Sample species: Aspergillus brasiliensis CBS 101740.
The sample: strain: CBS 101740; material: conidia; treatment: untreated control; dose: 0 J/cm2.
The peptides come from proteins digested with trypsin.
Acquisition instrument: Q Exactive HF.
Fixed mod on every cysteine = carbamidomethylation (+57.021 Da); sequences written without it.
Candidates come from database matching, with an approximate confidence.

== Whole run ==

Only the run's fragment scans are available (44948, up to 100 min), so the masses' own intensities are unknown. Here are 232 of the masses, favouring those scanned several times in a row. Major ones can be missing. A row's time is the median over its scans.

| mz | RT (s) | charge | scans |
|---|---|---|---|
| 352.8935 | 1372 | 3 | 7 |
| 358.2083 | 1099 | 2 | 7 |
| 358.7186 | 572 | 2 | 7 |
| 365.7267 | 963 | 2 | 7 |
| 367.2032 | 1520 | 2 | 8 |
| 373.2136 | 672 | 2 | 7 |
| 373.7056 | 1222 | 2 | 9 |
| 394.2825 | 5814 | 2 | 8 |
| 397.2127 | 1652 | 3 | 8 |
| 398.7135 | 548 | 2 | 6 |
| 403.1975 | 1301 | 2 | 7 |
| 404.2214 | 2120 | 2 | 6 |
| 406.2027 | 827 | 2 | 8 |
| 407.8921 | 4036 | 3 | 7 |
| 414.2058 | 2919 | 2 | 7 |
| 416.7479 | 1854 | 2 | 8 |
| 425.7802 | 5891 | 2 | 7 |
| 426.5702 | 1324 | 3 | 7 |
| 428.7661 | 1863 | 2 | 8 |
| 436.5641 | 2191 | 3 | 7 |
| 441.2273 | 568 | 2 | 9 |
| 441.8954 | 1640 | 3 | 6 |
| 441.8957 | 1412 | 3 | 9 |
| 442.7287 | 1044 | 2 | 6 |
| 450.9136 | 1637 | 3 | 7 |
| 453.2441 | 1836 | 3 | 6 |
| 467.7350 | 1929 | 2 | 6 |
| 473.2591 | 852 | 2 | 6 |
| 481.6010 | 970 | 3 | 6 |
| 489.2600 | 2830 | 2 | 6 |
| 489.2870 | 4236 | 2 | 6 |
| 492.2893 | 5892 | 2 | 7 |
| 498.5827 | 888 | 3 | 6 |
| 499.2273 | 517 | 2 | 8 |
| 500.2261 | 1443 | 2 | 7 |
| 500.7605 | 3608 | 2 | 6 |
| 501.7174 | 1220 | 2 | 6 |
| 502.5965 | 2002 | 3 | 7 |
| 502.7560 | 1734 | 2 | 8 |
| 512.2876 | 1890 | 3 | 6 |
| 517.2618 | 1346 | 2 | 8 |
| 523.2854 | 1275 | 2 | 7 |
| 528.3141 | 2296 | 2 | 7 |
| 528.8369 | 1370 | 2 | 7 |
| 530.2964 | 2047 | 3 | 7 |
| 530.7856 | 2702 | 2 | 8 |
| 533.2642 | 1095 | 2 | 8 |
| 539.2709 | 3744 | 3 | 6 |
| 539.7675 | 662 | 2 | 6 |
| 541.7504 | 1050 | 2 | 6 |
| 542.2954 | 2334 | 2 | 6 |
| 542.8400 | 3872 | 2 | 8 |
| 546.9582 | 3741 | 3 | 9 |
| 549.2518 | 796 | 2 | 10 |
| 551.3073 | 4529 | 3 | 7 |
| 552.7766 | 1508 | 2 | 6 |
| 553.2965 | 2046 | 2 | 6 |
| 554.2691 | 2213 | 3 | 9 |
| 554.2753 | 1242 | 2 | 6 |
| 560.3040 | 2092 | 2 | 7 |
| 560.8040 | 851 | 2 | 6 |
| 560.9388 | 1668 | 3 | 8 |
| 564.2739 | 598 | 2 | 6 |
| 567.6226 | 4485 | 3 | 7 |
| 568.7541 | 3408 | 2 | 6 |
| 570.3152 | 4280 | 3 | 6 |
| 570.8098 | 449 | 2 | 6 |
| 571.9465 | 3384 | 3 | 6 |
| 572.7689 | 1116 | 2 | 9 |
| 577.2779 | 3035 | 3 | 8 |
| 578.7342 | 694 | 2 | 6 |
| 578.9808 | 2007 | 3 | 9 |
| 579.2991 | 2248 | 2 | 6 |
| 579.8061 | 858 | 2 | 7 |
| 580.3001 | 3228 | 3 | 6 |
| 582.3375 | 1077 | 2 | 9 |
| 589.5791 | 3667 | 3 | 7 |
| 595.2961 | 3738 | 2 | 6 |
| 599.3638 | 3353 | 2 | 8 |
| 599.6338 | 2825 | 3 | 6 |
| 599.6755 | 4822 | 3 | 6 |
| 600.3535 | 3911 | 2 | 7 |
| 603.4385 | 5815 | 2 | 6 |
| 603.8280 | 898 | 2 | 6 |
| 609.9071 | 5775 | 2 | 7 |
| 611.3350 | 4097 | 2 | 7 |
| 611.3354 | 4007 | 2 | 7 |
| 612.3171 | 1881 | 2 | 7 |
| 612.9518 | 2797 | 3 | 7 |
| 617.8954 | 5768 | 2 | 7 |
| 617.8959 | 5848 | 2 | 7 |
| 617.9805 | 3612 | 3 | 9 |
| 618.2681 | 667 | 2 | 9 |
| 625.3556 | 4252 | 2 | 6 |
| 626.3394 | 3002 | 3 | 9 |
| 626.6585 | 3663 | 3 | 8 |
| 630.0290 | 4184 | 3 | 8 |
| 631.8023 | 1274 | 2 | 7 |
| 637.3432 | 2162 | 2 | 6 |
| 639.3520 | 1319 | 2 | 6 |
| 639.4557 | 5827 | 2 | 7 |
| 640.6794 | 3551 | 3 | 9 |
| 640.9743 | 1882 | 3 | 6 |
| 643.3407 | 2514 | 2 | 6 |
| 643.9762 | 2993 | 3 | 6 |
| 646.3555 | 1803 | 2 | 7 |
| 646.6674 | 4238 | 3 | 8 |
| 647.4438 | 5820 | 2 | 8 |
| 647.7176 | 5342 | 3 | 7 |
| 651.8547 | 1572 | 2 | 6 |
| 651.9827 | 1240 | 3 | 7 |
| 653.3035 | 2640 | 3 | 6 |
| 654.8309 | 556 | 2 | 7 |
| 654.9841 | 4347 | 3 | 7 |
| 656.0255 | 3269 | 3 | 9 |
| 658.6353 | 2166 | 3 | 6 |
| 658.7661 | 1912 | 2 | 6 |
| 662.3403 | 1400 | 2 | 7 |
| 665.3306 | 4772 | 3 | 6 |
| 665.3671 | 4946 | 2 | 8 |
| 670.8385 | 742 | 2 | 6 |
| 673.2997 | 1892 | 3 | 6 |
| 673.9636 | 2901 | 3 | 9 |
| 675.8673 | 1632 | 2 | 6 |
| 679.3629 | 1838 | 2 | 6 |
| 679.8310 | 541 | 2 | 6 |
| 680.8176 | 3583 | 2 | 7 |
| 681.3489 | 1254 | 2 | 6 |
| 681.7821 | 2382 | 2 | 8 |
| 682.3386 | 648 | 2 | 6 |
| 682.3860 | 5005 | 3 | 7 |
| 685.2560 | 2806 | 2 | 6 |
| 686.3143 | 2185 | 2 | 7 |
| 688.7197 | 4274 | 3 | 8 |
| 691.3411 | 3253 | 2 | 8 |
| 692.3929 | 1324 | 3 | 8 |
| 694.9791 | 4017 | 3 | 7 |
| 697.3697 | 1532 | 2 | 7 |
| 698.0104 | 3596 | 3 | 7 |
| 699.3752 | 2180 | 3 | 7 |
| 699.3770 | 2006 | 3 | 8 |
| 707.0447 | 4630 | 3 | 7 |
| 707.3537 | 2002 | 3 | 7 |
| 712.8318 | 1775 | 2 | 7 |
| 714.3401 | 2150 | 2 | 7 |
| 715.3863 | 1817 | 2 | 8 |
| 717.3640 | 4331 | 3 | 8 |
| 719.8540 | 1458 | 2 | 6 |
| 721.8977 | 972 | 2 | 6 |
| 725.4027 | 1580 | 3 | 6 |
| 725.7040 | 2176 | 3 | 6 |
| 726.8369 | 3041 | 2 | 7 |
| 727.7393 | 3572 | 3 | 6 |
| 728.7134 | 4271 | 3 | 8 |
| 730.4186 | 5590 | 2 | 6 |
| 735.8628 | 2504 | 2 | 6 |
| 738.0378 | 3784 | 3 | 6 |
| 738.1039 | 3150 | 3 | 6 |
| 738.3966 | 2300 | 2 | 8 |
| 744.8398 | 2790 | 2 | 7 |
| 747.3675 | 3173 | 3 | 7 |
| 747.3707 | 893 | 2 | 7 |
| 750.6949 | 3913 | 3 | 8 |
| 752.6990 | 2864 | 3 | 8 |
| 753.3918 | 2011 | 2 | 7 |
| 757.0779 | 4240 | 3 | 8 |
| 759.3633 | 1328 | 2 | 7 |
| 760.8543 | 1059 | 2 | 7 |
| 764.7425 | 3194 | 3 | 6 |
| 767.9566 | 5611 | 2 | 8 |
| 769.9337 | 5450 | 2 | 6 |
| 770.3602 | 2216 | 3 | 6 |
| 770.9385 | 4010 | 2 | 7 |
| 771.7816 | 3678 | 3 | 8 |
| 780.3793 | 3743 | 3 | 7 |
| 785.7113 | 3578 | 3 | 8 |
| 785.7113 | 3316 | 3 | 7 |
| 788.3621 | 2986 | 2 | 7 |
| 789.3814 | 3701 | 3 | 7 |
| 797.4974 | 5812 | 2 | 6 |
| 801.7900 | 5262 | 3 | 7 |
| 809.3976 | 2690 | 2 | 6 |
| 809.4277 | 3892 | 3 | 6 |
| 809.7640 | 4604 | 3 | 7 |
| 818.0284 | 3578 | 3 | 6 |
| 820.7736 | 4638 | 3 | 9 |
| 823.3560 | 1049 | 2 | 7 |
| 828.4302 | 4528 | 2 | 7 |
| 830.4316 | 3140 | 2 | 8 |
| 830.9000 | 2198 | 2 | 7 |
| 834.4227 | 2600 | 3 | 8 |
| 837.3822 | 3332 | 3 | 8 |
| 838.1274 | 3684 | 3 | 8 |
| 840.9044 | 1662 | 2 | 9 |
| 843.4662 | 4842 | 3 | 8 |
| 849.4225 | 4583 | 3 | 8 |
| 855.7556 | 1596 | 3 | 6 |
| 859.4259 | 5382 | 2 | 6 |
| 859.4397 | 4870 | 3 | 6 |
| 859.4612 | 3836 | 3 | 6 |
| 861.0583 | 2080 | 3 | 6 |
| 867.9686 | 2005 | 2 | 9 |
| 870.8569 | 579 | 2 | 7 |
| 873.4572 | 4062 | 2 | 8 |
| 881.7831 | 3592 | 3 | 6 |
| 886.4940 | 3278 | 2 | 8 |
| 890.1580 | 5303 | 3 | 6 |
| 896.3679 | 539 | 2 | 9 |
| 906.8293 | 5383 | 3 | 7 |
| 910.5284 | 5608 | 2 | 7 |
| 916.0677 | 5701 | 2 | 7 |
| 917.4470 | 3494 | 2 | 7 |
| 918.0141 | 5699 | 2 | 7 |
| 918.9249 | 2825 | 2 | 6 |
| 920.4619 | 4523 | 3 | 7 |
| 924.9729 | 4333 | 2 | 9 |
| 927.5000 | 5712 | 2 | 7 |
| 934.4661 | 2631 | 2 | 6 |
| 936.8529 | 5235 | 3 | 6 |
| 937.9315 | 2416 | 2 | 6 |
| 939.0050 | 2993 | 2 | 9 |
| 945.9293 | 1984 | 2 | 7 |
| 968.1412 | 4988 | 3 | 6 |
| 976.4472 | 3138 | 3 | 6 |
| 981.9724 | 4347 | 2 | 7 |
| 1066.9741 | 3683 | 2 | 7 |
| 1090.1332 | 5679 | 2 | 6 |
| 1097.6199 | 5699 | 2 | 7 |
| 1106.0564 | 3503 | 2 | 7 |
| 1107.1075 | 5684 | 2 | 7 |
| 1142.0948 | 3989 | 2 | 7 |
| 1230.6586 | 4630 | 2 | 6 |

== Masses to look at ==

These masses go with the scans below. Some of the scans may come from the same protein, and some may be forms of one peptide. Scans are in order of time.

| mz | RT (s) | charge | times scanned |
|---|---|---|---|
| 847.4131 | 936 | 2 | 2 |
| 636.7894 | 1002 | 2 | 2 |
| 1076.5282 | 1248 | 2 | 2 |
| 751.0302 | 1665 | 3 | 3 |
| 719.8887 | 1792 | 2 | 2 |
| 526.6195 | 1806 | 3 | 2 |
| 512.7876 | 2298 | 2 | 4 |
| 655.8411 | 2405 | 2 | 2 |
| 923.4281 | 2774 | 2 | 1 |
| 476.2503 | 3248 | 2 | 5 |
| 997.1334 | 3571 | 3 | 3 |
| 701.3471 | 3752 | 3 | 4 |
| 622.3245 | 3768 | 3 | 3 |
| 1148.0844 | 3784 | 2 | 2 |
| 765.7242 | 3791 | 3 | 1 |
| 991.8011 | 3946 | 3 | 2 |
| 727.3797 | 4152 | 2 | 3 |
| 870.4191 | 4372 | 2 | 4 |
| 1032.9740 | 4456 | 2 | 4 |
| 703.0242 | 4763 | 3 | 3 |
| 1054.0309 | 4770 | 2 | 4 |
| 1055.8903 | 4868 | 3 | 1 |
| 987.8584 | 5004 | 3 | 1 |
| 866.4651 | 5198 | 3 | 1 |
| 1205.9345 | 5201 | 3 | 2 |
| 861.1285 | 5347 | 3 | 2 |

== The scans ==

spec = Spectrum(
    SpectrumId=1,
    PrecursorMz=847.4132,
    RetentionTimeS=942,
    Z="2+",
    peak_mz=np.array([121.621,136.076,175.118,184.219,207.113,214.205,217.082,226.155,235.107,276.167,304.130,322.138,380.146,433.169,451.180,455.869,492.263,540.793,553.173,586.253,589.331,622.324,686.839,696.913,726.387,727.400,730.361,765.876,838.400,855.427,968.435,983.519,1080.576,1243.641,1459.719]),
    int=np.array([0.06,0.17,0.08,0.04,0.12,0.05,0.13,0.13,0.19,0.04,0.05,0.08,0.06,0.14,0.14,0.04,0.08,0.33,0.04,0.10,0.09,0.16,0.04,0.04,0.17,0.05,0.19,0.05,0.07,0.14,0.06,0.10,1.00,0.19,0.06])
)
Peak assignments:
175.118	y1 +R
276.167	y2 +T
589.331	y5 +AEL
726.387	y6 +H
855.427	y7 +E
983.519	y8 +K
492.263	y8²⁺
1080.576	y9 +P
540.793	y9²⁺
1243.641	y10 +Y
622.324	y10²⁺
686.839	y11²⁺ +E
1459.719	y12 +S
730.361	y12²⁺
765.876	y13²⁺ +A
235.107	b2 +YA
322.138	b3 +S
451.180	b4 +E
968.435	b8
304.130	b3-H2O
433.169	b4-H2O
207.113	a2
838.400	precursor-H2O²⁺
217.082	internal SE
226.155	internal PK
380.146	internal SEY
136.076	imm Y
Sequence: YASEYPKEHAELTR (secure)

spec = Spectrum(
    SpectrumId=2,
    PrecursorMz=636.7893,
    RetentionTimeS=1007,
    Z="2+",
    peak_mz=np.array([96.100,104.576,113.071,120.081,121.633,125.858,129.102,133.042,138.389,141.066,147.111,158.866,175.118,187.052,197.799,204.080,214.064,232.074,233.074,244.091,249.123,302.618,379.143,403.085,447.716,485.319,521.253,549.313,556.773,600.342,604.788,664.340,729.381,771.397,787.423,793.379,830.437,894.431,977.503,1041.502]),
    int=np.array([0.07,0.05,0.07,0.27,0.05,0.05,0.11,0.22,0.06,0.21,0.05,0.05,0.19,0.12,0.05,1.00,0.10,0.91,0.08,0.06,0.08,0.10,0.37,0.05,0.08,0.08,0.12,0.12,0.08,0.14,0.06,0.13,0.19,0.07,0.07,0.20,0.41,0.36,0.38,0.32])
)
Peak assignments:
175.118	y1 +R
549.313	y4 +VM[Oxidation]K
664.340	y5 +D
793.379	y6 +E
894.431	y7 +T
447.716	y7²⁺
1041.502	y8 +F
521.253	y8²⁺
556.773	y9²⁺ +A
232.074	b2 +CA
379.143	b3 +F
485.319	y4-CH4SO
600.342	y5-CH4SO
729.381	y6-CH4SO
830.437	y7-CH4SO
977.503	y8-CH4SO
214.064	b2-H2O
133.042	a1
204.080	a2
604.788	precursor-CH4SO²⁺
249.123	internal FT
120.081	imm F
Sequence: CAFTEDVM[Oxidation]KR (secure)

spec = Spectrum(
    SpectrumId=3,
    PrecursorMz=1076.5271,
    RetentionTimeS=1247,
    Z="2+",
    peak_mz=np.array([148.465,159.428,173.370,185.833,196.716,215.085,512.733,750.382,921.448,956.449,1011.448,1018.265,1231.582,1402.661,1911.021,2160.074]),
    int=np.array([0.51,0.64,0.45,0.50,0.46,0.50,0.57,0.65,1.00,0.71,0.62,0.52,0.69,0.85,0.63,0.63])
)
Peak assignments:
1231.582	y11
1402.661	y13 +GN
750.382	b8
921.448	b10 +GN
Sequence: LQGTGGVHGNPLKADDCEGVK (uncertain)

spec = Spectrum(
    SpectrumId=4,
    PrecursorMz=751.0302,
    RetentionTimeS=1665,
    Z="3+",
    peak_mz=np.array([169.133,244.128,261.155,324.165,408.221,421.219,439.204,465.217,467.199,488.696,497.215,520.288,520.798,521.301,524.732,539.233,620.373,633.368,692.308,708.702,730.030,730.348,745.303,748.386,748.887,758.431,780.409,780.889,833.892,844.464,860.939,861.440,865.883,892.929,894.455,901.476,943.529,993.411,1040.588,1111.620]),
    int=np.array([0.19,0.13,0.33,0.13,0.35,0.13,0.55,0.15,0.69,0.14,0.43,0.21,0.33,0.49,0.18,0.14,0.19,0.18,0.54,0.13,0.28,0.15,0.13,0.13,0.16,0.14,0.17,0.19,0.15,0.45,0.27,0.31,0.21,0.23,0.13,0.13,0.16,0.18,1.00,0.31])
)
Peak assignments:
261.155	y2 +NK
408.221	y3 +F
521.301	y4 +L
620.373	y5 +V
844.464	y7 +SH
943.529	y8 +V
1040.588	y9 +P
520.798	y9²⁺
1111.620	y10 +A
892.929	y17²⁺
467.199	b5
692.308	b8 +PGA
993.411	b11 +PM[Oxidation]G
497.215	b11²⁺
865.883	b18²⁺
244.128	y2-NH3
860.939	y17-CH4SO²⁺
488.696	b11-NH3²⁺
439.204	a5
324.165	internal VSH
421.219	internal PVSH
520.288	internal PVSHV
633.368	internal PVSHVL
861.440	y17-CH4SO²⁺ M+1
Sequence: ANSGHPGAPM[Oxidation]GM[Oxidation]APVSHVLFNK (secure)

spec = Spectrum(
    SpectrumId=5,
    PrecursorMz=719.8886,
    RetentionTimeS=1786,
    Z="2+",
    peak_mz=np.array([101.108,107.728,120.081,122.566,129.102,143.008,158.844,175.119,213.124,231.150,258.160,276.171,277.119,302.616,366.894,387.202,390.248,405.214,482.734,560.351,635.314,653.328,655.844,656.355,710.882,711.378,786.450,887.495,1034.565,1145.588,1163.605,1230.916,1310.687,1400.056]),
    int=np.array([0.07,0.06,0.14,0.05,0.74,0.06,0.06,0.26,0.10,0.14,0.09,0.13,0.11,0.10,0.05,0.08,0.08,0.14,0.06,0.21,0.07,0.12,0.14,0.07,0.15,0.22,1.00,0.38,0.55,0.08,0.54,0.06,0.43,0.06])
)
Peak assignments:
175.119	y1 +R
390.248	y3 +SK
560.351	y5 +GI
786.450	y7 +PE
887.495	y8 +T
1034.565	y9 +F
1163.605	y10 +E
1310.687	y11 +F
655.844	y11²⁺
276.171	b2 +KF
405.214	b3 +E
653.328	b5 +FT
1145.588	y10-H2O
258.160	b2-H2O
387.202	b3-H2O
635.314	b5-H2O
101.108	a1
710.882	precursor-H2O²⁺
711.378	precursor-NH3²⁺
277.119	internal FE
120.081	imm F
Sequence: KFEFTPEGISKR (secure)

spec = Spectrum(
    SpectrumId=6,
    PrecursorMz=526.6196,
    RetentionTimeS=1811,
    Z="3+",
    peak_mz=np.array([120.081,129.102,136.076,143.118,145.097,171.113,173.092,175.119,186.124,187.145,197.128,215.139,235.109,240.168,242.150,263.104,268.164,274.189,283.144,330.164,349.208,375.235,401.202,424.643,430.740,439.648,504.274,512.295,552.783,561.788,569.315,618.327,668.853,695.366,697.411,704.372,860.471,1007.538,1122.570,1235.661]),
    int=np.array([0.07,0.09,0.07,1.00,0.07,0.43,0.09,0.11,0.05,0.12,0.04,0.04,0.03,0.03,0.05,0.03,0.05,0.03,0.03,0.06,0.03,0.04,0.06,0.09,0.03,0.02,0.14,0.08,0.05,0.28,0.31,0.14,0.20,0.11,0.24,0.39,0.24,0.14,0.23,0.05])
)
Peak assignments:
175.119	y1 +R
274.189	y2 +V
375.235	y3 +T
512.295	y4 +H
569.315	y5 +G
697.411	y6 +K
349.208	y6²⁺
860.471	y7 +Y
430.740	y7²⁺
1007.538	y8 +F
504.274	y8²⁺
1122.570	y9 +D
561.788	y9²⁺
1235.661	y10 +I
618.327	y10²⁺
668.853	y11²⁺ +T
704.372	y12²⁺ +A
171.113	b2 +AV
242.150	b3 +A
552.783	y9-H2O²⁺
695.366	y12-H2O²⁺
143.118	a2
145.097	internal AT-CO
173.092	internal AT
186.124	internal KG
187.145	internal TI-CO
197.128	internal TI-H2O
215.139	internal TI
235.109	internal DF-CO
263.104	internal DF
330.164	internal TID
401.202	internal ATID
120.081	imm F
136.076	imm Y
Sequence: AVATIDFYKGHTVR (secure)

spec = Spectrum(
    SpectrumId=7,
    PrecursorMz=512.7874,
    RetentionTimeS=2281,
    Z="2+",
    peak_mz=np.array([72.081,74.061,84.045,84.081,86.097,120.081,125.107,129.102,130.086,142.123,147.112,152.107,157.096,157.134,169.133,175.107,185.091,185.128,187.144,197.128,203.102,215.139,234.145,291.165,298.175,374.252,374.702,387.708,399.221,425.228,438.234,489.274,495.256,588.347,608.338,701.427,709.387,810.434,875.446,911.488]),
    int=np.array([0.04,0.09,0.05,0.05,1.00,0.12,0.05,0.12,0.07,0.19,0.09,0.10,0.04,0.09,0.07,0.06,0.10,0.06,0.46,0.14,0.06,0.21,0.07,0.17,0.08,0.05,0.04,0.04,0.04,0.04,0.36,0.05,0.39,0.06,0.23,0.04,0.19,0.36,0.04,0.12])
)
Peak assignments:
147.112	y1 +K
234.145	y2 +S
291.165	y3 +G
438.234	y4 +F
495.256	y5 +G
608.338	y6 +I
709.387	y7 +T
810.434	y8 +T
911.488	y9 +T
215.139	b2 +LT
129.102	y1-H2O
130.086	y1-NH3
197.128	b2-H2O
298.175	b3-H2O
399.221	b4-H2O
187.144	a2
175.107	internal TT-CO
185.091	internal TT-H2O
203.102	internal TT
74.061	imm T
84.081	imm K-NH3
86.097	imm L/I
120.081	imm F
Sequence: LTTTIGFGSK (secure)

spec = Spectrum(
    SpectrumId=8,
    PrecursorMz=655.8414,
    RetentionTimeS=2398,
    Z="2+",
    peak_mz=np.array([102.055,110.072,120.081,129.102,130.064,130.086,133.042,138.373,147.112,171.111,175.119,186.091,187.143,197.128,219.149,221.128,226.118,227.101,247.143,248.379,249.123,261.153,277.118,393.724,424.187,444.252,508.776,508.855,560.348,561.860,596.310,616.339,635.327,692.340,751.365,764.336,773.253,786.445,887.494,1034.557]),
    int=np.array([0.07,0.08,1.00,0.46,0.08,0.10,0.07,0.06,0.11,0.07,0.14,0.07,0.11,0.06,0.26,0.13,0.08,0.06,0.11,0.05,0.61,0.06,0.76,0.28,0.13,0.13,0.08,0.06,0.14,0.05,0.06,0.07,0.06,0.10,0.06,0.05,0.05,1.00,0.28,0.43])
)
Relative to scan 5, this peptide measures about 128.09 Da lighter. Recurring here: scan 5's y1, y5, y7, y8 and y9. Moved by the same mass: that scan's b3 to 277.118 (b2 here).
Peak assignments:
175.119	y1 +R
560.348	y5
786.445	y7 +PE
393.724	y7²⁺
887.494	y8 +T
444.252	y8²⁺
1034.557	y9 +F
277.118	b2 +FE
424.187	b3 +F
508.776	y9-H2O²⁺
249.123	a2
171.111	internal GI
227.101	internal PE
102.055	imm E
120.081	imm F
Sequence: FEFTPEGISKR (secure)

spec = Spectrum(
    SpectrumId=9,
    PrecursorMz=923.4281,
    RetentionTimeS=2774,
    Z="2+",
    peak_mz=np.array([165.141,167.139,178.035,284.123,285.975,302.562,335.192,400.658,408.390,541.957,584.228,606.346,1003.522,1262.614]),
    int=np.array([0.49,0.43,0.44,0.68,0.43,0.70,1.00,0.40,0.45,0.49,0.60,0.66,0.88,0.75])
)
Peak assignments:
335.192	y3 +TSK
606.346	y6 +SAL
1003.522	y9 +AYY
1262.614	y12 +TSA
284.123	b3 +PAD
584.228	b6 +GNE
Sequence: PADGNETSAAYYSALTSK (probable)

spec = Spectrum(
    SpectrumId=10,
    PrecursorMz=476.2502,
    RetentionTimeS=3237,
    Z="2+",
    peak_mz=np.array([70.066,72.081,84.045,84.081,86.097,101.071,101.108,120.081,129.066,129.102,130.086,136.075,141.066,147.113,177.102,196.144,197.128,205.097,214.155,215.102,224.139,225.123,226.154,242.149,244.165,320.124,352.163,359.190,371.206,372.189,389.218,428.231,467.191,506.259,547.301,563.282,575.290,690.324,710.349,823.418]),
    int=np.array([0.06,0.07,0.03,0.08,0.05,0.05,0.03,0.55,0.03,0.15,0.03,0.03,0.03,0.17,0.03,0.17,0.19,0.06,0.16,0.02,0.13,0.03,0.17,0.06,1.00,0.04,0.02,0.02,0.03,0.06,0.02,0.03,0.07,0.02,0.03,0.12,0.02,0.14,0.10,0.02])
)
Peak assignments:
147.113	y1 +K
244.165	y2 +P
359.190	y3 +D
506.259	y4 +F
563.282	y5 +G
710.349	y6 +F
242.149	b2 +QL
389.218	b3 +F
129.102	y1-H2O
130.086	y1-NH3
226.154	y2-H2O
224.139	b2-H2O
225.123	b2-NH3
371.206	b3-H2O
372.189	b3-NH3
428.231	b4-H2O
575.290	b5-H2O
690.324	b6-H2O
101.071	a1
214.155	a2
177.102	internal FG-CO
205.097	internal FG
320.124	internal GFD
352.163	internal FGF
467.191	internal FGFD
70.066	imm P
84.045	imm Q-NH3
84.081	imm K-NH3
86.097	imm L/I
101.108	imm K
120.081	imm F
Sequence: QLFGFDPK (secure)

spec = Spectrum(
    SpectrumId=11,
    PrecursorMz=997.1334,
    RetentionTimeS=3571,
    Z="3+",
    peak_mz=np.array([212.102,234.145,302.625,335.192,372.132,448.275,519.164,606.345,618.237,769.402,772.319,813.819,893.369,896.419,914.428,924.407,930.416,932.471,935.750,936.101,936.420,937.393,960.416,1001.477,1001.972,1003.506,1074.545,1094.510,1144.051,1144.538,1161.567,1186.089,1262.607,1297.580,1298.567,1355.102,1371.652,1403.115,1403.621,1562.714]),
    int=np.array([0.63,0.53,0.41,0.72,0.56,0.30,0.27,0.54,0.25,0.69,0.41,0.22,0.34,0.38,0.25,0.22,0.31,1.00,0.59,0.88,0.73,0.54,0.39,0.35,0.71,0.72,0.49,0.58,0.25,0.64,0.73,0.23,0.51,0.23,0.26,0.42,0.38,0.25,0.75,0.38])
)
Against scan 9, the neutral mass is about 1143.54 Da heavier. Recurring here: scan 9's y3, y6, y9 and y12.
Peak assignments:
234.145	y2 +SK
335.192	y3 +T
448.275	y4 +L
606.345	y6 +SA
769.402	y7 +Y
932.471	y8 +Y
1003.506	y9 +A
1074.545	y10 +A
1161.567	y11 +S
1262.607	y12 +T
1562.714	y15 +GNE
1001.477	y19²⁺
1094.510	y20²⁺ +W
1144.051	y21²⁺ +V
1297.580	y23²⁺ +CM[Oxidation]
1403.115	y25²⁺ +PN
935.750	y25³⁺
1144.538	b9
914.428	y18-H2O²⁺
212.102	internal PN
372.132	internal PNC
519.164	internal PNCM[Oxidation]
618.237	internal PNCM[Oxidation]V
1001.972	y19²⁺ M+1
1403.621	y25²⁺ M+1
Sequence: ALPNCM[Oxidation]VWRPADGNETSAAYYSALTSK (secure)

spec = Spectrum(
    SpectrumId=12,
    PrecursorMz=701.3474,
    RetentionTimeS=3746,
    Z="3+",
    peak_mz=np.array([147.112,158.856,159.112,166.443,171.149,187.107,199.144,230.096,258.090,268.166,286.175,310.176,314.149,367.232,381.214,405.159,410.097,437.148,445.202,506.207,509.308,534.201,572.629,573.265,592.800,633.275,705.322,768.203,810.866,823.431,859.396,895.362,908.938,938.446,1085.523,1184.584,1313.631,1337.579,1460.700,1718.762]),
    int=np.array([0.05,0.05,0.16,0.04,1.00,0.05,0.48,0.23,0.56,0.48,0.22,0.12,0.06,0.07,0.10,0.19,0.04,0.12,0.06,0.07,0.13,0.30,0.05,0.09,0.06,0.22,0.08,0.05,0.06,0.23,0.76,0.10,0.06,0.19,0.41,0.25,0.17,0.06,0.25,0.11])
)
Peak assignments:
147.112	y1 +K
310.176	y2 +Y
381.214	y3 +A
509.308	y4 +K
823.431	y7 +AQD
938.446	y8 +D
1085.523	y9 +F
1184.584	y10 +V
592.800	y10²⁺
1313.631	y11 +E
1460.700	y12 +F
810.866	y13²⁺ +C
859.396	y14²⁺ +P
908.938	y15²⁺ +V
199.144	b2 +VV
286.175	b3 +S
268.166	b3-H2O
367.232	b4-H2O
171.149	a2
159.112	internal VS-CO
187.107	internal VS
230.096	internal PC-CO
258.090	internal PC
405.159	internal PCF
437.148	internal CFE
534.201	internal PCFE
Sequence: VVSVPCFEVFDAQDKAYK (secure)

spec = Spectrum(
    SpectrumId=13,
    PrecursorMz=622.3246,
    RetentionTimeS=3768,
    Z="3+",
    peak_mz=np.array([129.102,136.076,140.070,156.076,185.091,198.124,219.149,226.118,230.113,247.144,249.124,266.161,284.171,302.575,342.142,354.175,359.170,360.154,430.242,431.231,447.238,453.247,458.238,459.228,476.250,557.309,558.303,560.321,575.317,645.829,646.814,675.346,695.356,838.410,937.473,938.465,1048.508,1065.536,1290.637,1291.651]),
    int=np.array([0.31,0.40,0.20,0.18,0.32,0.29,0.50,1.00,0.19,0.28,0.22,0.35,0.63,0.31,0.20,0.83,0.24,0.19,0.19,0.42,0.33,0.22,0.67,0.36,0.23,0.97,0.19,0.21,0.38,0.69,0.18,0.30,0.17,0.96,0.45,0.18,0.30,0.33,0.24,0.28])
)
Peak assignments:
284.171	y2 +HK
447.238	y3 +Y
560.321	y4 +L
675.346	y5 +D
838.410	y6 +Y
937.473	y7 +V
1065.536	y8 +Q
1290.637	y10 +PQ
645.829	y10²⁺
695.356	y11²⁺ +V
230.113	b2 +QT
476.250	b4 +FV
575.317	b5 +V
129.102	y1-H2O
266.161	y2-H2O
1048.508	y8-NH3
359.170	b3-H2O
360.154	b3-NH3
458.238	b4-H2O
459.228	b4-NH3
557.309	b5-H2O
198.124	internal PQ-CO
219.149	internal FV-CO
226.118	internal PQ
247.144	internal FV
249.124	internal TF
354.175	internal PQQ
453.247	internal VPQQ
136.076	imm Y
1291.651	y10 M+1
Sequence: QTFVVPQQVYDLYHK (secure)

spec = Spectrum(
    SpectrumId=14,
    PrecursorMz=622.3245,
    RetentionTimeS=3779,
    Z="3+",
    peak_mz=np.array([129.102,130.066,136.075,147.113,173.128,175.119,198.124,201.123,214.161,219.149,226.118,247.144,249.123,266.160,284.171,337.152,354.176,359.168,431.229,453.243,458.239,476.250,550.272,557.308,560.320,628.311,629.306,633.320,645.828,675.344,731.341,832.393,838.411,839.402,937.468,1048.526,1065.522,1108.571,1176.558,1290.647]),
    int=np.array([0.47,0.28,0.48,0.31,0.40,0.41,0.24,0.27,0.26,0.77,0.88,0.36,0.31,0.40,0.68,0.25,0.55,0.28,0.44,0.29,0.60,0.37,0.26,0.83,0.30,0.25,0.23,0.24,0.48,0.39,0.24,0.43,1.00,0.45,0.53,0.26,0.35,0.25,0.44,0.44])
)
The same precursor as scan 13 and at about the same time. Shared peaks include that scan's y2, y4, y5, y6, y7, y8, y10 and y10²⁺.
Peak assignments:
147.113	y1 +K
284.171	y2 +H
560.320	y4 +LY
675.344	y5 +D
838.411	y6 +Y
937.468	y7 +V
1065.522	y8 +Q
1290.647	y10 +PQ
645.828	y10²⁺
476.250	b4
129.102	y1-H2O
266.160	y2-H2O
1176.558	y9-NH3
359.168	b3-H2O
458.239	b4-H2O
557.308	b5-H2O
198.124	internal PQ-CO
219.149	internal FV-CO
226.118	internal PQ
247.144	internal FV
249.123	internal TF
354.176	internal PQQ
453.243	internal VPQQ
136.075	imm Y
Sequence: QTFVVPQQVYDLYHK (secure)

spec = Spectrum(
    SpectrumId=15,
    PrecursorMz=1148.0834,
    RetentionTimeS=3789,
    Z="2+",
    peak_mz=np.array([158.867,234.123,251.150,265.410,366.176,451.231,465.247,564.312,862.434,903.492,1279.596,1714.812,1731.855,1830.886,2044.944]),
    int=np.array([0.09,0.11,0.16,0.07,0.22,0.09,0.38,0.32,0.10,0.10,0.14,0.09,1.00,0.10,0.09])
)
Peak assignments:
862.434	y8
1279.596	y13
1731.855	y17
251.150	b2 +IH
366.176	b3 +D
465.247	b4 +V
564.312	b5 +V
903.492	b8 +PEL
1714.812	y17-NH3
451.231	internal HDVV
Sequence: IHDVVPELLSGSADLTGSNNTR (probable)

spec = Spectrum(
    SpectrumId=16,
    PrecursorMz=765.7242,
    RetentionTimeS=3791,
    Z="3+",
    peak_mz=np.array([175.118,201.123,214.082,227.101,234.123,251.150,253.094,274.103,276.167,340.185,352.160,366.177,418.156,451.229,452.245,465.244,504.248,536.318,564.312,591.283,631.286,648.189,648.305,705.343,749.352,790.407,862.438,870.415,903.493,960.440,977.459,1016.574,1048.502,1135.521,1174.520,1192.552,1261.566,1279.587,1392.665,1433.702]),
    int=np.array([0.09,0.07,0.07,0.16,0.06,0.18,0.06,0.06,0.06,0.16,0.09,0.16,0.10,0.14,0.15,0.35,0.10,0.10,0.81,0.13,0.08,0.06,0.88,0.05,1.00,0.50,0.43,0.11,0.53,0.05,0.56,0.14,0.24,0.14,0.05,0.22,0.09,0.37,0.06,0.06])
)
Same neutral mass as scan 15, at another charge and at about the same time. Recurring here: scan 15's b2, b3, b4, b5, b8, y8 and y13.
Peak assignments:
175.118	y1 +R
276.167	y2 +T
504.248	y4 +NN
591.283	y5 +S
648.305	y6 +G
749.352	y7 +T
862.438	y8 +L
977.459	y9 +D
1048.502	y10 +A
1135.521	y11 +S
1192.552	y12 +G
1279.587	y13 +S
1392.665	y14 +L
251.150	b2 +IH
366.177	b3 +D
465.244	b4 +V
564.312	b5 +V
790.407	b7 +PE
903.493	b8 +L
452.245	b8²⁺
1016.574	b9 +L
631.286	y6-NH3
960.440	y9-NH3
1261.566	y13-H2O
536.318	a5
201.123	internal LS
227.101	internal PE
253.094	internal HD
274.103	internal SAD
340.185	internal PEL
352.160	internal HDV
451.229	internal HDVV
Sequence: IHDVVPELLSGSADLTGSNNTR (secure)

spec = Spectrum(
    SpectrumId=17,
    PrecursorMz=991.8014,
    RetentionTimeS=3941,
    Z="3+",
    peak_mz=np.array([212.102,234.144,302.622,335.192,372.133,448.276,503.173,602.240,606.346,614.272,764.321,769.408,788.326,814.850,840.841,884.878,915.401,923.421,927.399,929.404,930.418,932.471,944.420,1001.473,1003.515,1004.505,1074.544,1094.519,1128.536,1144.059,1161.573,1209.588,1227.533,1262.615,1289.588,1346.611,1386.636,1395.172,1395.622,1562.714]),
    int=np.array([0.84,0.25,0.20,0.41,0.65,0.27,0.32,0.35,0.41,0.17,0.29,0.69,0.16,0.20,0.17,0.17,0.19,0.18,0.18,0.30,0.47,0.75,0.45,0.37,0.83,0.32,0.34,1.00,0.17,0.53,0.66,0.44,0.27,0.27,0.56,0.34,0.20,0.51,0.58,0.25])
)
Against scan 11, this peptide measures about 16.00 Da lighter. Shared peaks include that scan's y9, y10, y11, y12, y15, y19²⁺, y20²⁺ and y21²⁺. Moved by the same mass, divided by the ion's charge: scan 11's b9 to 1128.536, y23²⁺ to 1289.588.
Peak assignments:
234.144	y2 +SK
335.192	y3 +T
448.276	y4 +L
606.346	y6 +SA
769.408	y7 +Y
932.471	y8 +Y
1003.515	y9 +A
1074.544	y10 +A
1161.573	y11 +S
1262.615	y12 +T
1562.714	y15 +GNE
923.421	y18²⁺ +PAD
1001.473	y19²⁺ +R
1094.519	y20²⁺ +W
1144.059	y21²⁺ +V
1209.588	y22²⁺ +M
1289.588	y23²⁺ +C
1346.611	y24²⁺ +N
1128.536	b9
1386.636	y25-NH3²⁺
212.102	internal PN
372.133	internal PNC
503.173	internal PNCM
602.240	internal PNCMV
Sequence: ALPNCMVWRPADGNETSAAYYSALTSK (secure)

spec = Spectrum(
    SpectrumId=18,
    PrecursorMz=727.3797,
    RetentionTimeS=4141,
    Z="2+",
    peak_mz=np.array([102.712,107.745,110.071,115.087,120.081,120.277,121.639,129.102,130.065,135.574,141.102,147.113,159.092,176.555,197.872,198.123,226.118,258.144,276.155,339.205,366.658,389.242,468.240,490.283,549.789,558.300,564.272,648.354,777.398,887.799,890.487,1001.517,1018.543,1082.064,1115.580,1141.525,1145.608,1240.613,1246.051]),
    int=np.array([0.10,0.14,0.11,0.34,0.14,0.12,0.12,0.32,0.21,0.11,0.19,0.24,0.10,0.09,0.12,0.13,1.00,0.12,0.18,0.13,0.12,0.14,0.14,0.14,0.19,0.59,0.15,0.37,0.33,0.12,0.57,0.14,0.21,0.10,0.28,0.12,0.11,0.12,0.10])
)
Peak assignments:
147.113	y1 +K
276.155	y2 +E
389.242	y3 +I
490.283	y4 +T
648.354	y6 +AS
777.398	y7 +E
890.487	y8 +L
1018.543	y9 +Q
1115.580	y10 +P
558.300	y10²⁺
564.272	b5
129.102	y1-H2O
258.144	y2-H2O
1001.517	y9-NH3
549.789	y10-NH3²⁺
198.123	internal PQ-CO
226.118	internal PQ
339.205	internal LPQ
Sequence: [Gln->pyro-Glu]-QNLPQLEASTIEK (secure)

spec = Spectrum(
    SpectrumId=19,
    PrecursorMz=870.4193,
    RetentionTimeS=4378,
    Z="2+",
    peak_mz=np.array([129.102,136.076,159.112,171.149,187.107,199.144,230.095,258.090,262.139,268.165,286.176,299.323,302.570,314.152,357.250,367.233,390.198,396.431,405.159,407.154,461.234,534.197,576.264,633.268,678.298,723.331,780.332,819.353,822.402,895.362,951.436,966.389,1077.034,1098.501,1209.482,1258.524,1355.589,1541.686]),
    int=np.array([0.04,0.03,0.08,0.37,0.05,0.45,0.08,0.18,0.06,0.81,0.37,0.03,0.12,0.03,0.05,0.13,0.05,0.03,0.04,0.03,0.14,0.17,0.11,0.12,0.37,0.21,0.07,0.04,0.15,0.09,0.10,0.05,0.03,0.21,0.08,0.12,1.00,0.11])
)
Against scan 12, this peptide measures about 362.20 Da lighter. The peaks in common include that scan's b2 and b3. Moved by the same mass: that scan's y7 to 461.234 (y4 here), y8 to 576.264 (y5 here), y9 to 723.331 (y6 here), y10 to 822.402 (y7 here), y11 to 951.436 (y8 here).
Peak assignments:
262.139	y2 +DK
390.198	y3 +Q
461.234	y4 +A
576.264	y5 +D
723.331	y6 +F
822.402	y7 +V
951.436	y8 +E
1098.501	y9 +F
1258.524	y10 +C
1355.589	y11 +P
678.298	y11²⁺
1541.686	y13 +SV
199.144	b2 +VV
286.176	b3 +S
129.102	y1-H2O
268.165	b3-H2O
367.233	b4-H2O
171.149	a2
159.112	internal VS-CO
187.107	internal VS
230.095	internal PC-CO
258.090	internal PC
405.159	internal PCF
534.197	internal PCFE
633.268	internal PCFEV
780.332	internal PCFEVF
Sequence: VVSVPCFEVFDAQDK (secure)

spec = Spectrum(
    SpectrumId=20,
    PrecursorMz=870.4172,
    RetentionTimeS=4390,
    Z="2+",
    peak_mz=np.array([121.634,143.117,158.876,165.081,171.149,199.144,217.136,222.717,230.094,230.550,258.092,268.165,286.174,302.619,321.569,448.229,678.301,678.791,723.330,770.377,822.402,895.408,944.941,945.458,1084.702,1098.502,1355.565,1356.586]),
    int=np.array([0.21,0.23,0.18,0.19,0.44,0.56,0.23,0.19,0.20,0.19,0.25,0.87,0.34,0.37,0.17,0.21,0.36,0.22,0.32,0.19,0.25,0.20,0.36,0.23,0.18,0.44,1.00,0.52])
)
Same precursor as scan 19 and at about the same time. Recurring here: scan 19's b2, b3, y6, y7, y9 and y11²⁺.
Peak assignments:
723.330	y6
822.402	y7 +V
1098.502	y9 +FE
678.301	y11²⁺ +PC
199.144	b2 +VV
286.174	b3 +S
268.165	b3-H2O
171.149	a2
Sequence: VVSVPCFEVFDAQDK (probable)

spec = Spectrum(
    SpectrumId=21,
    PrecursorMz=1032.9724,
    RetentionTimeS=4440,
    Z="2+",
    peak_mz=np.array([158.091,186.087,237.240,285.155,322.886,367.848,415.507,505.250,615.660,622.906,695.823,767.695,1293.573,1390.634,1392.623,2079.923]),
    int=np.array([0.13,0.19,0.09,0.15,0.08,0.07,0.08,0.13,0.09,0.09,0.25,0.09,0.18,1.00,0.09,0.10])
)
Peak assignments:
505.250	y4
1293.573	y11
1390.634	y12 +P
695.823	y12²⁺
186.087	b2 +NA
285.155	b3 +V
158.091	a2
Sequence: NAVDFQPPEYNIGDWSGR (probable)

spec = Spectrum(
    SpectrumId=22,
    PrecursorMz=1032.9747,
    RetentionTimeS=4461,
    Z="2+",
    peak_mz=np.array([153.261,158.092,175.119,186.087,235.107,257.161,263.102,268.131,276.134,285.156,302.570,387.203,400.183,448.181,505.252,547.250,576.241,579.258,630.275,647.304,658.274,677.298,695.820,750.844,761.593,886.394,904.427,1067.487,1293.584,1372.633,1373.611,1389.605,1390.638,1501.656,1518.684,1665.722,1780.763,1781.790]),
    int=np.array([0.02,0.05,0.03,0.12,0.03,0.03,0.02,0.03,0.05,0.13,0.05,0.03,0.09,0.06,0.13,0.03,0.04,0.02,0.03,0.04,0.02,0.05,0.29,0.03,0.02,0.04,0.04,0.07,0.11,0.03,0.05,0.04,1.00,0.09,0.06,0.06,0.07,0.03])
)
Same precursor as scan 21 and at about the same time. The peaks in common include that scan's b2, b3, y4, y11, y12 and y12²⁺.
Peak assignments:
175.119	y1 +R
505.252	y4 +WSG
677.298	y6 +GD
904.427	y8 +NI
1067.487	y9 +Y
1293.584	y11 +PE
1390.638	y12 +P
695.820	y12²⁺
1518.684	y13 +Q
186.087	b2 +NA
285.156	b3 +V
400.183	b4 +D
547.250	b5 +F
1372.633	y12-H2O
1373.611	y12-NH3
1501.656	y13-NH3
750.844	y13-H2O²⁺
268.131	b3-NH3
158.092	a2
257.161	a3
235.107	internal DF-CO
263.102	internal DF
276.134	internal FQ
Sequence: NAVDFQPPEYNIGDWSGR (secure)

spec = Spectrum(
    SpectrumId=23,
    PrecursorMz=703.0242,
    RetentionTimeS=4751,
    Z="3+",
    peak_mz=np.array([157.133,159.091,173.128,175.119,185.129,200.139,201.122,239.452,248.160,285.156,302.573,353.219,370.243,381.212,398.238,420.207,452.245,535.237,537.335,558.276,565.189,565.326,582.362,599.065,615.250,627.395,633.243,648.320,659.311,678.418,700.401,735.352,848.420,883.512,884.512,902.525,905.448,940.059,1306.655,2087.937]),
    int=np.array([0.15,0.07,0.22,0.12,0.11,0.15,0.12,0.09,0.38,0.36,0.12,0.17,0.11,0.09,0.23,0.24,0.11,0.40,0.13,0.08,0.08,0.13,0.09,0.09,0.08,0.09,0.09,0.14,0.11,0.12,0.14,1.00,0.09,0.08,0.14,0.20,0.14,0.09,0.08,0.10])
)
Peak assignments:
248.160	y2 +TK
420.207	y4 +GD
535.237	y5 +D
648.320	y6 +I
735.352	y7 +S
905.448	y9 +GI
285.156	b3 +LGN
398.238	b4 +L
582.362	b6 +IA
381.212	b4-NH3
565.326	b6-NH3
678.418	b7-NH3
370.243	a4
157.133	internal IA-CO
173.128	internal IS-CO
185.129	internal IA
201.122	internal IS
Sequence: LGNLIAIYDDNGISIDGDTK (secure)

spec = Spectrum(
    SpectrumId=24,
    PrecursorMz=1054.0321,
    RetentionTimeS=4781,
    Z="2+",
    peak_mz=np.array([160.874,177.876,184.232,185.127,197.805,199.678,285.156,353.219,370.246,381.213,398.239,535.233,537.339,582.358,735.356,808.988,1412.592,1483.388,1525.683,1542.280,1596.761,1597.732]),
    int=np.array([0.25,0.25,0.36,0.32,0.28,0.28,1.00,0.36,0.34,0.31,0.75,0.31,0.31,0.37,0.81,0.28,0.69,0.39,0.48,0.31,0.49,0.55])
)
The same neutral mass as scan 23, at another charge. Shared peaks include scan 23's b3, b4, b6, y5 and y7.
Peak assignments:
535.233	y5
735.356	y7 +SI
1412.592	y13
1525.683	y14 +I
1596.761	y15 +A
285.156	b3 +LGN
398.239	b4 +L
582.358	b6 +IA
381.213	b4-NH3
370.246	a4
185.127	internal IA
Sequence: LGNLIAIYDDNGISIDGDTK (probable)

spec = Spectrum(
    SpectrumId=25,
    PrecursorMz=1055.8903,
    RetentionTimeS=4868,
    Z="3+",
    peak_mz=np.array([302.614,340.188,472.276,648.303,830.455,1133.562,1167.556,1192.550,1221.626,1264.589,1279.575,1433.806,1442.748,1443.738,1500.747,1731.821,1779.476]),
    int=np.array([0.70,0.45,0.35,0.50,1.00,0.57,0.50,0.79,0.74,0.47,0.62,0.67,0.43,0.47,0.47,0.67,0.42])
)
Peak assignments:
648.303	y6
1192.550	y12
1279.575	y13 +S
1731.821	y17
1433.806	b13
830.455	b15²⁺ +PE
340.188	internal PEL
Sequence: LSEAVLEKIHDVVPELLSGSADLTGSNNTR isolated at M+1 (uncertain)

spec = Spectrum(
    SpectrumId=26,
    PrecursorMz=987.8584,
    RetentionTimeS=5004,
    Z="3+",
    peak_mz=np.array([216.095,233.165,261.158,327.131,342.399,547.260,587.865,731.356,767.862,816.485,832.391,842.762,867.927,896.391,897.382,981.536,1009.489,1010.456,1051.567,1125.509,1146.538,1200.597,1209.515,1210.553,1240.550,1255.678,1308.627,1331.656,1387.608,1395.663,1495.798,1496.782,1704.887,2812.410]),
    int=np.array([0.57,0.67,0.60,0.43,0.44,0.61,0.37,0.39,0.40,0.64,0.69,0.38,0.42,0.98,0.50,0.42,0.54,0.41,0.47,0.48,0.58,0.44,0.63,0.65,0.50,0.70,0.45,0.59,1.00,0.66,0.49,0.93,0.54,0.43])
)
Peak assignments:
547.260	y4
896.391	y7 +TTM[Oxidation]
1009.489	y8 +L
1308.627	y11 +VEA
1395.663	y12 +S
1704.887	y15 +PVL
816.485	b7
832.391	y7-CH4SO
1331.656	y12-CH4SO
327.131	internal PDN
Sequence: AYKLQVLPDNIPVLSVEALTTM[Oxidation]GWER isolated at M+2 (probable); alternatively AYKLQVLPDN[Deamidated]IPVLSVEALTTM[Oxidation]GWER isolated at M+1 (outside chance)
The 1 Da shift has two readings: isotope or deamidation.

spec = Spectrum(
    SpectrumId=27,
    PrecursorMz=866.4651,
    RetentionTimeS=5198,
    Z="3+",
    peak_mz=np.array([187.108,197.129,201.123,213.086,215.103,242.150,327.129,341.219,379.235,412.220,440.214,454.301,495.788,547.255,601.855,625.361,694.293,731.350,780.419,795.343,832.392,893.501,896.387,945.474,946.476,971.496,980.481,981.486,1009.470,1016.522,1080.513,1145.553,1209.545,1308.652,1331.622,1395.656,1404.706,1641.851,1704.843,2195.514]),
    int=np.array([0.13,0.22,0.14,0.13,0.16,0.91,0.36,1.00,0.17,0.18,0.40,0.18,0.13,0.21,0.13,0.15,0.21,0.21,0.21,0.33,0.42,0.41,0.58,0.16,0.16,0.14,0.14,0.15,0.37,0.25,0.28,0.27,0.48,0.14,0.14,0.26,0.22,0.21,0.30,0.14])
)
Peak assignments:
547.255	y4
694.293	y5 +M[Oxidation]
795.343	y6 +T
896.387	y7 +T
1009.470	y8 +L
1080.513	y9 +A
1209.545	y10 +E
1395.656	y12 +SV
1704.843	y15 +PVL
242.150	b2 +LQ
341.219	b3 +V
454.301	b4 +L
780.419	b7 +PDN
893.501	b8 +I
832.392	y7-CH4SO
945.474	y8-CH4SO
1145.553	y10-CH4SO
187.108	internal SV
197.129	internal PV
201.123	internal LS
213.086	internal PD
327.129	internal PDN
440.214	internal LPDN
946.476	y8-CH4SO M+1
Sequence: LQVLPDNIPVLSVEALTTM[Oxidation]GWER (probable)

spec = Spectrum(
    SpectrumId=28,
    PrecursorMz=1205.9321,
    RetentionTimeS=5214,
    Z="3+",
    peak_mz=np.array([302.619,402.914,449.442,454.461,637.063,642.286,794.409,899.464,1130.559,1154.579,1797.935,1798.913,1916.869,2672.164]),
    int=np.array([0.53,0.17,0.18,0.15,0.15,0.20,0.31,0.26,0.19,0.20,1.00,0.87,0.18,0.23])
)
Peak assignments:
794.409	y8
1154.579	y11 +NFV
1797.935	y18
899.464	y18²⁺
Sequence: EHAM[Oxidation]AAVMN[Deamidated]GLAAYGTVIPAGGTFLNFVSYAAGAVR isolated at M+1 (uncertain); alternatively EHAMAAVM[Oxidation]NGLAAYGTVIPAGGTFLNFVSYAAGAVR isolated at M+2 (outside chance); alternatively EHAM[Oxidation]AAVMNGLAAYGTVIPAGGTFLNFVSYAAGAVR isolated at M+2 (outside chance)

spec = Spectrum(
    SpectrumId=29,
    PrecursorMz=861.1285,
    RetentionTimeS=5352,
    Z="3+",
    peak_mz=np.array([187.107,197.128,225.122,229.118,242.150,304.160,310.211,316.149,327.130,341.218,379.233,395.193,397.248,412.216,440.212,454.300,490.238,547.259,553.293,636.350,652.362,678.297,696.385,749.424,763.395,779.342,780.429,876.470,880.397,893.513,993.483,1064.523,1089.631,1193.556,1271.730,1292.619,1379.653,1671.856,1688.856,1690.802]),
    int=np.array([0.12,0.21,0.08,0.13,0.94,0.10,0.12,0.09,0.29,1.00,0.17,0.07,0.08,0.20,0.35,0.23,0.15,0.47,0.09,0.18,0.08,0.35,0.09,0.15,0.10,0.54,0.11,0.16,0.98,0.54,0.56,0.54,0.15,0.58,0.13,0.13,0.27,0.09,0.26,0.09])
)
Relative to scan 27, this peptide measures about 16.01 Da lighter. Shared peaks include scan 27's b2, b3, b4, b7, b8 and y4. Shifted by that mass: that scan's y5 to 678.297, y6 to 779.342, y9 to 1064.523, y10 to 1193.556, y12 to 1379.653.
Peak assignments:
304.160	y2 +ER
490.238	y3 +W
547.259	y4 +G
678.297	y5 +M
779.342	y6 +T
880.397	y7 +T
993.483	y8 +L
1064.523	y9 +A
1193.556	y10 +E
1292.619	y11 +V
1379.653	y12 +S
1688.856	y15 +PVL
242.150	b2 +LQ
341.218	b3 +V
454.300	b4 +L
780.429	b7 +PDN
893.513	b8 +I
1089.631	b10 +PV
1671.856	y15-NH3
225.122	b2-NH3
763.395	b7-NH3
876.470	b8-NH3
1271.730	b12-H2O
187.107	internal SV
197.128	internal PV
229.118	internal VE
310.211	internal VLP
316.149	internal SVE
327.130	internal PDN
440.212	internal LPDN
Sequence: LQVLPDNIPVLSVEALTTMGWER (secure)

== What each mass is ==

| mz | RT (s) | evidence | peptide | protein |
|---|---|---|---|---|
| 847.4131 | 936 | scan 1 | YASEYPKEHAELTR | Transketolase (A0A1L9UPI5) |
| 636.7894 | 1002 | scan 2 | CAFTEDVM[Oxidation]KR | Transketolase (A0A1L9UPI5) |
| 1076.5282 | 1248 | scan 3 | LQGTGGVHGNPLKADDCEGVK (uncertain) | Transketolase (A0A1L9UPI5), if the peptide is right |
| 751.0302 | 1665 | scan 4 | ANSGHPGAPM[Oxidation]GM[Oxidation]APVSHVLFNK | Transketolase (A0A1L9UPI5) |
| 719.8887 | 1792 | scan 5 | KFEFTPEGISKR | Transketolase (A0A1L9UPI5) |
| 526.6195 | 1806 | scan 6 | AVATIDFYKGHTVR | Transketolase (A0A1L9UPI5) |
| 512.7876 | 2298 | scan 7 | LTTTIGFGSK | Transketolase (A0A1L9UPI5) |
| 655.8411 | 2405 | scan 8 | FEFTPEGISKR | Transketolase (A0A1L9UPI5) |
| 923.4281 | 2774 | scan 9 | PADGNETSAAYYSALTSK | Transketolase (A0A1L9UPI5) |
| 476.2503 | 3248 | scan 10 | QLFGFDPK | Transketolase (A0A1L9UPI5) |
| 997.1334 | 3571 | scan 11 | ALPNCM[Oxidation]VWRPADGNETSAAYYSALTSK | Transketolase (A0A1L9UPI5) |
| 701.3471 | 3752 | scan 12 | VVSVPCFEVFDAQDKAYK | Transketolase (A0A1L9UPI5) |
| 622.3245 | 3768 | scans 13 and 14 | QTFVVPQQVYDLYHK | Transketolase (A0A1L9UPI5) |
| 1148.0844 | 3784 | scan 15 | IHDVVPELLSGSADLTGSNNTR | Transketolase (A0A1L9UPI5) |
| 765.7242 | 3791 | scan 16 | IHDVVPELLSGSADLTGSNNTR | Transketolase (A0A1L9UPI5) |
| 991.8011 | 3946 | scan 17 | ALPNCMVWRPADGNETSAAYYSALTSK | Transketolase (A0A1L9UPI5) |
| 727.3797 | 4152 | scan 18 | [Gln->pyro-Glu]-QNLPQLEASTIEK | Transketolase (A0A1L9UPI5) |
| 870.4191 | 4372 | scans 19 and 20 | VVSVPCFEVFDAQDK | Transketolase (A0A1L9UPI5) |
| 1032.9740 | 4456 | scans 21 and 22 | NAVDFQPPEYNIGDWSGR | Transketolase (A0A1L9UPI5) |
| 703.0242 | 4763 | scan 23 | LGNLIAIYDDNGISIDGDTK | Transketolase (A0A1L9UPI5) |
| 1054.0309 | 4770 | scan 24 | LGNLIAIYDDNGISIDGDTK | Transketolase (A0A1L9UPI5) |
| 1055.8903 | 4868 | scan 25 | LSEAVLEKIHDVVPELLSGSADLTGSNNTR isolated at M+1 (uncertain) | Transketolase (A0A1L9UPI5), if the peptide is right |
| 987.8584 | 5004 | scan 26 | AYKLQVLPDNIPVLSVEALTTM[Oxidation]GWER isolated at M+2 | Transketolase (A0A1L9UPI5) |
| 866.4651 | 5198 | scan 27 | LQVLPDNIPVLSVEALTTM[Oxidation]GWER | Transketolase (A0A1L9UPI5) |
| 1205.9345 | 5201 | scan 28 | EHAM[Oxidation]AAVMN[Deamidated]GLAAYGTVIPAGGTFLNFVSYAAGAVR isolated at M+1 (only a guess) | Transketolase (A0A1L9UPI5), if the peptide is right |
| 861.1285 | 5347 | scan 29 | LQVLPDNIPVLSVEALTTMGWER | Transketolase (A0A1L9UPI5) |

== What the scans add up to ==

- Scans 1, 2, 4, 5, 6, 7, 8, 9, 10, 11, 12, 13, 14, 15, 16, 17, 18, 19, 20, 21, 22, 23, 24, 26, 27 and 29: 19 peptides of Transketolase (ASPBRDRAFT_194499, A0A1L9UPI5). These scans cover residues 25-46, 178-207, 247-256, 278-300, 319-332, 369-390, 393-410, 491-517, 528-540, 585-625 and 648-673 of its 684 residues. Scans 3, 25 and 28 may belong here too.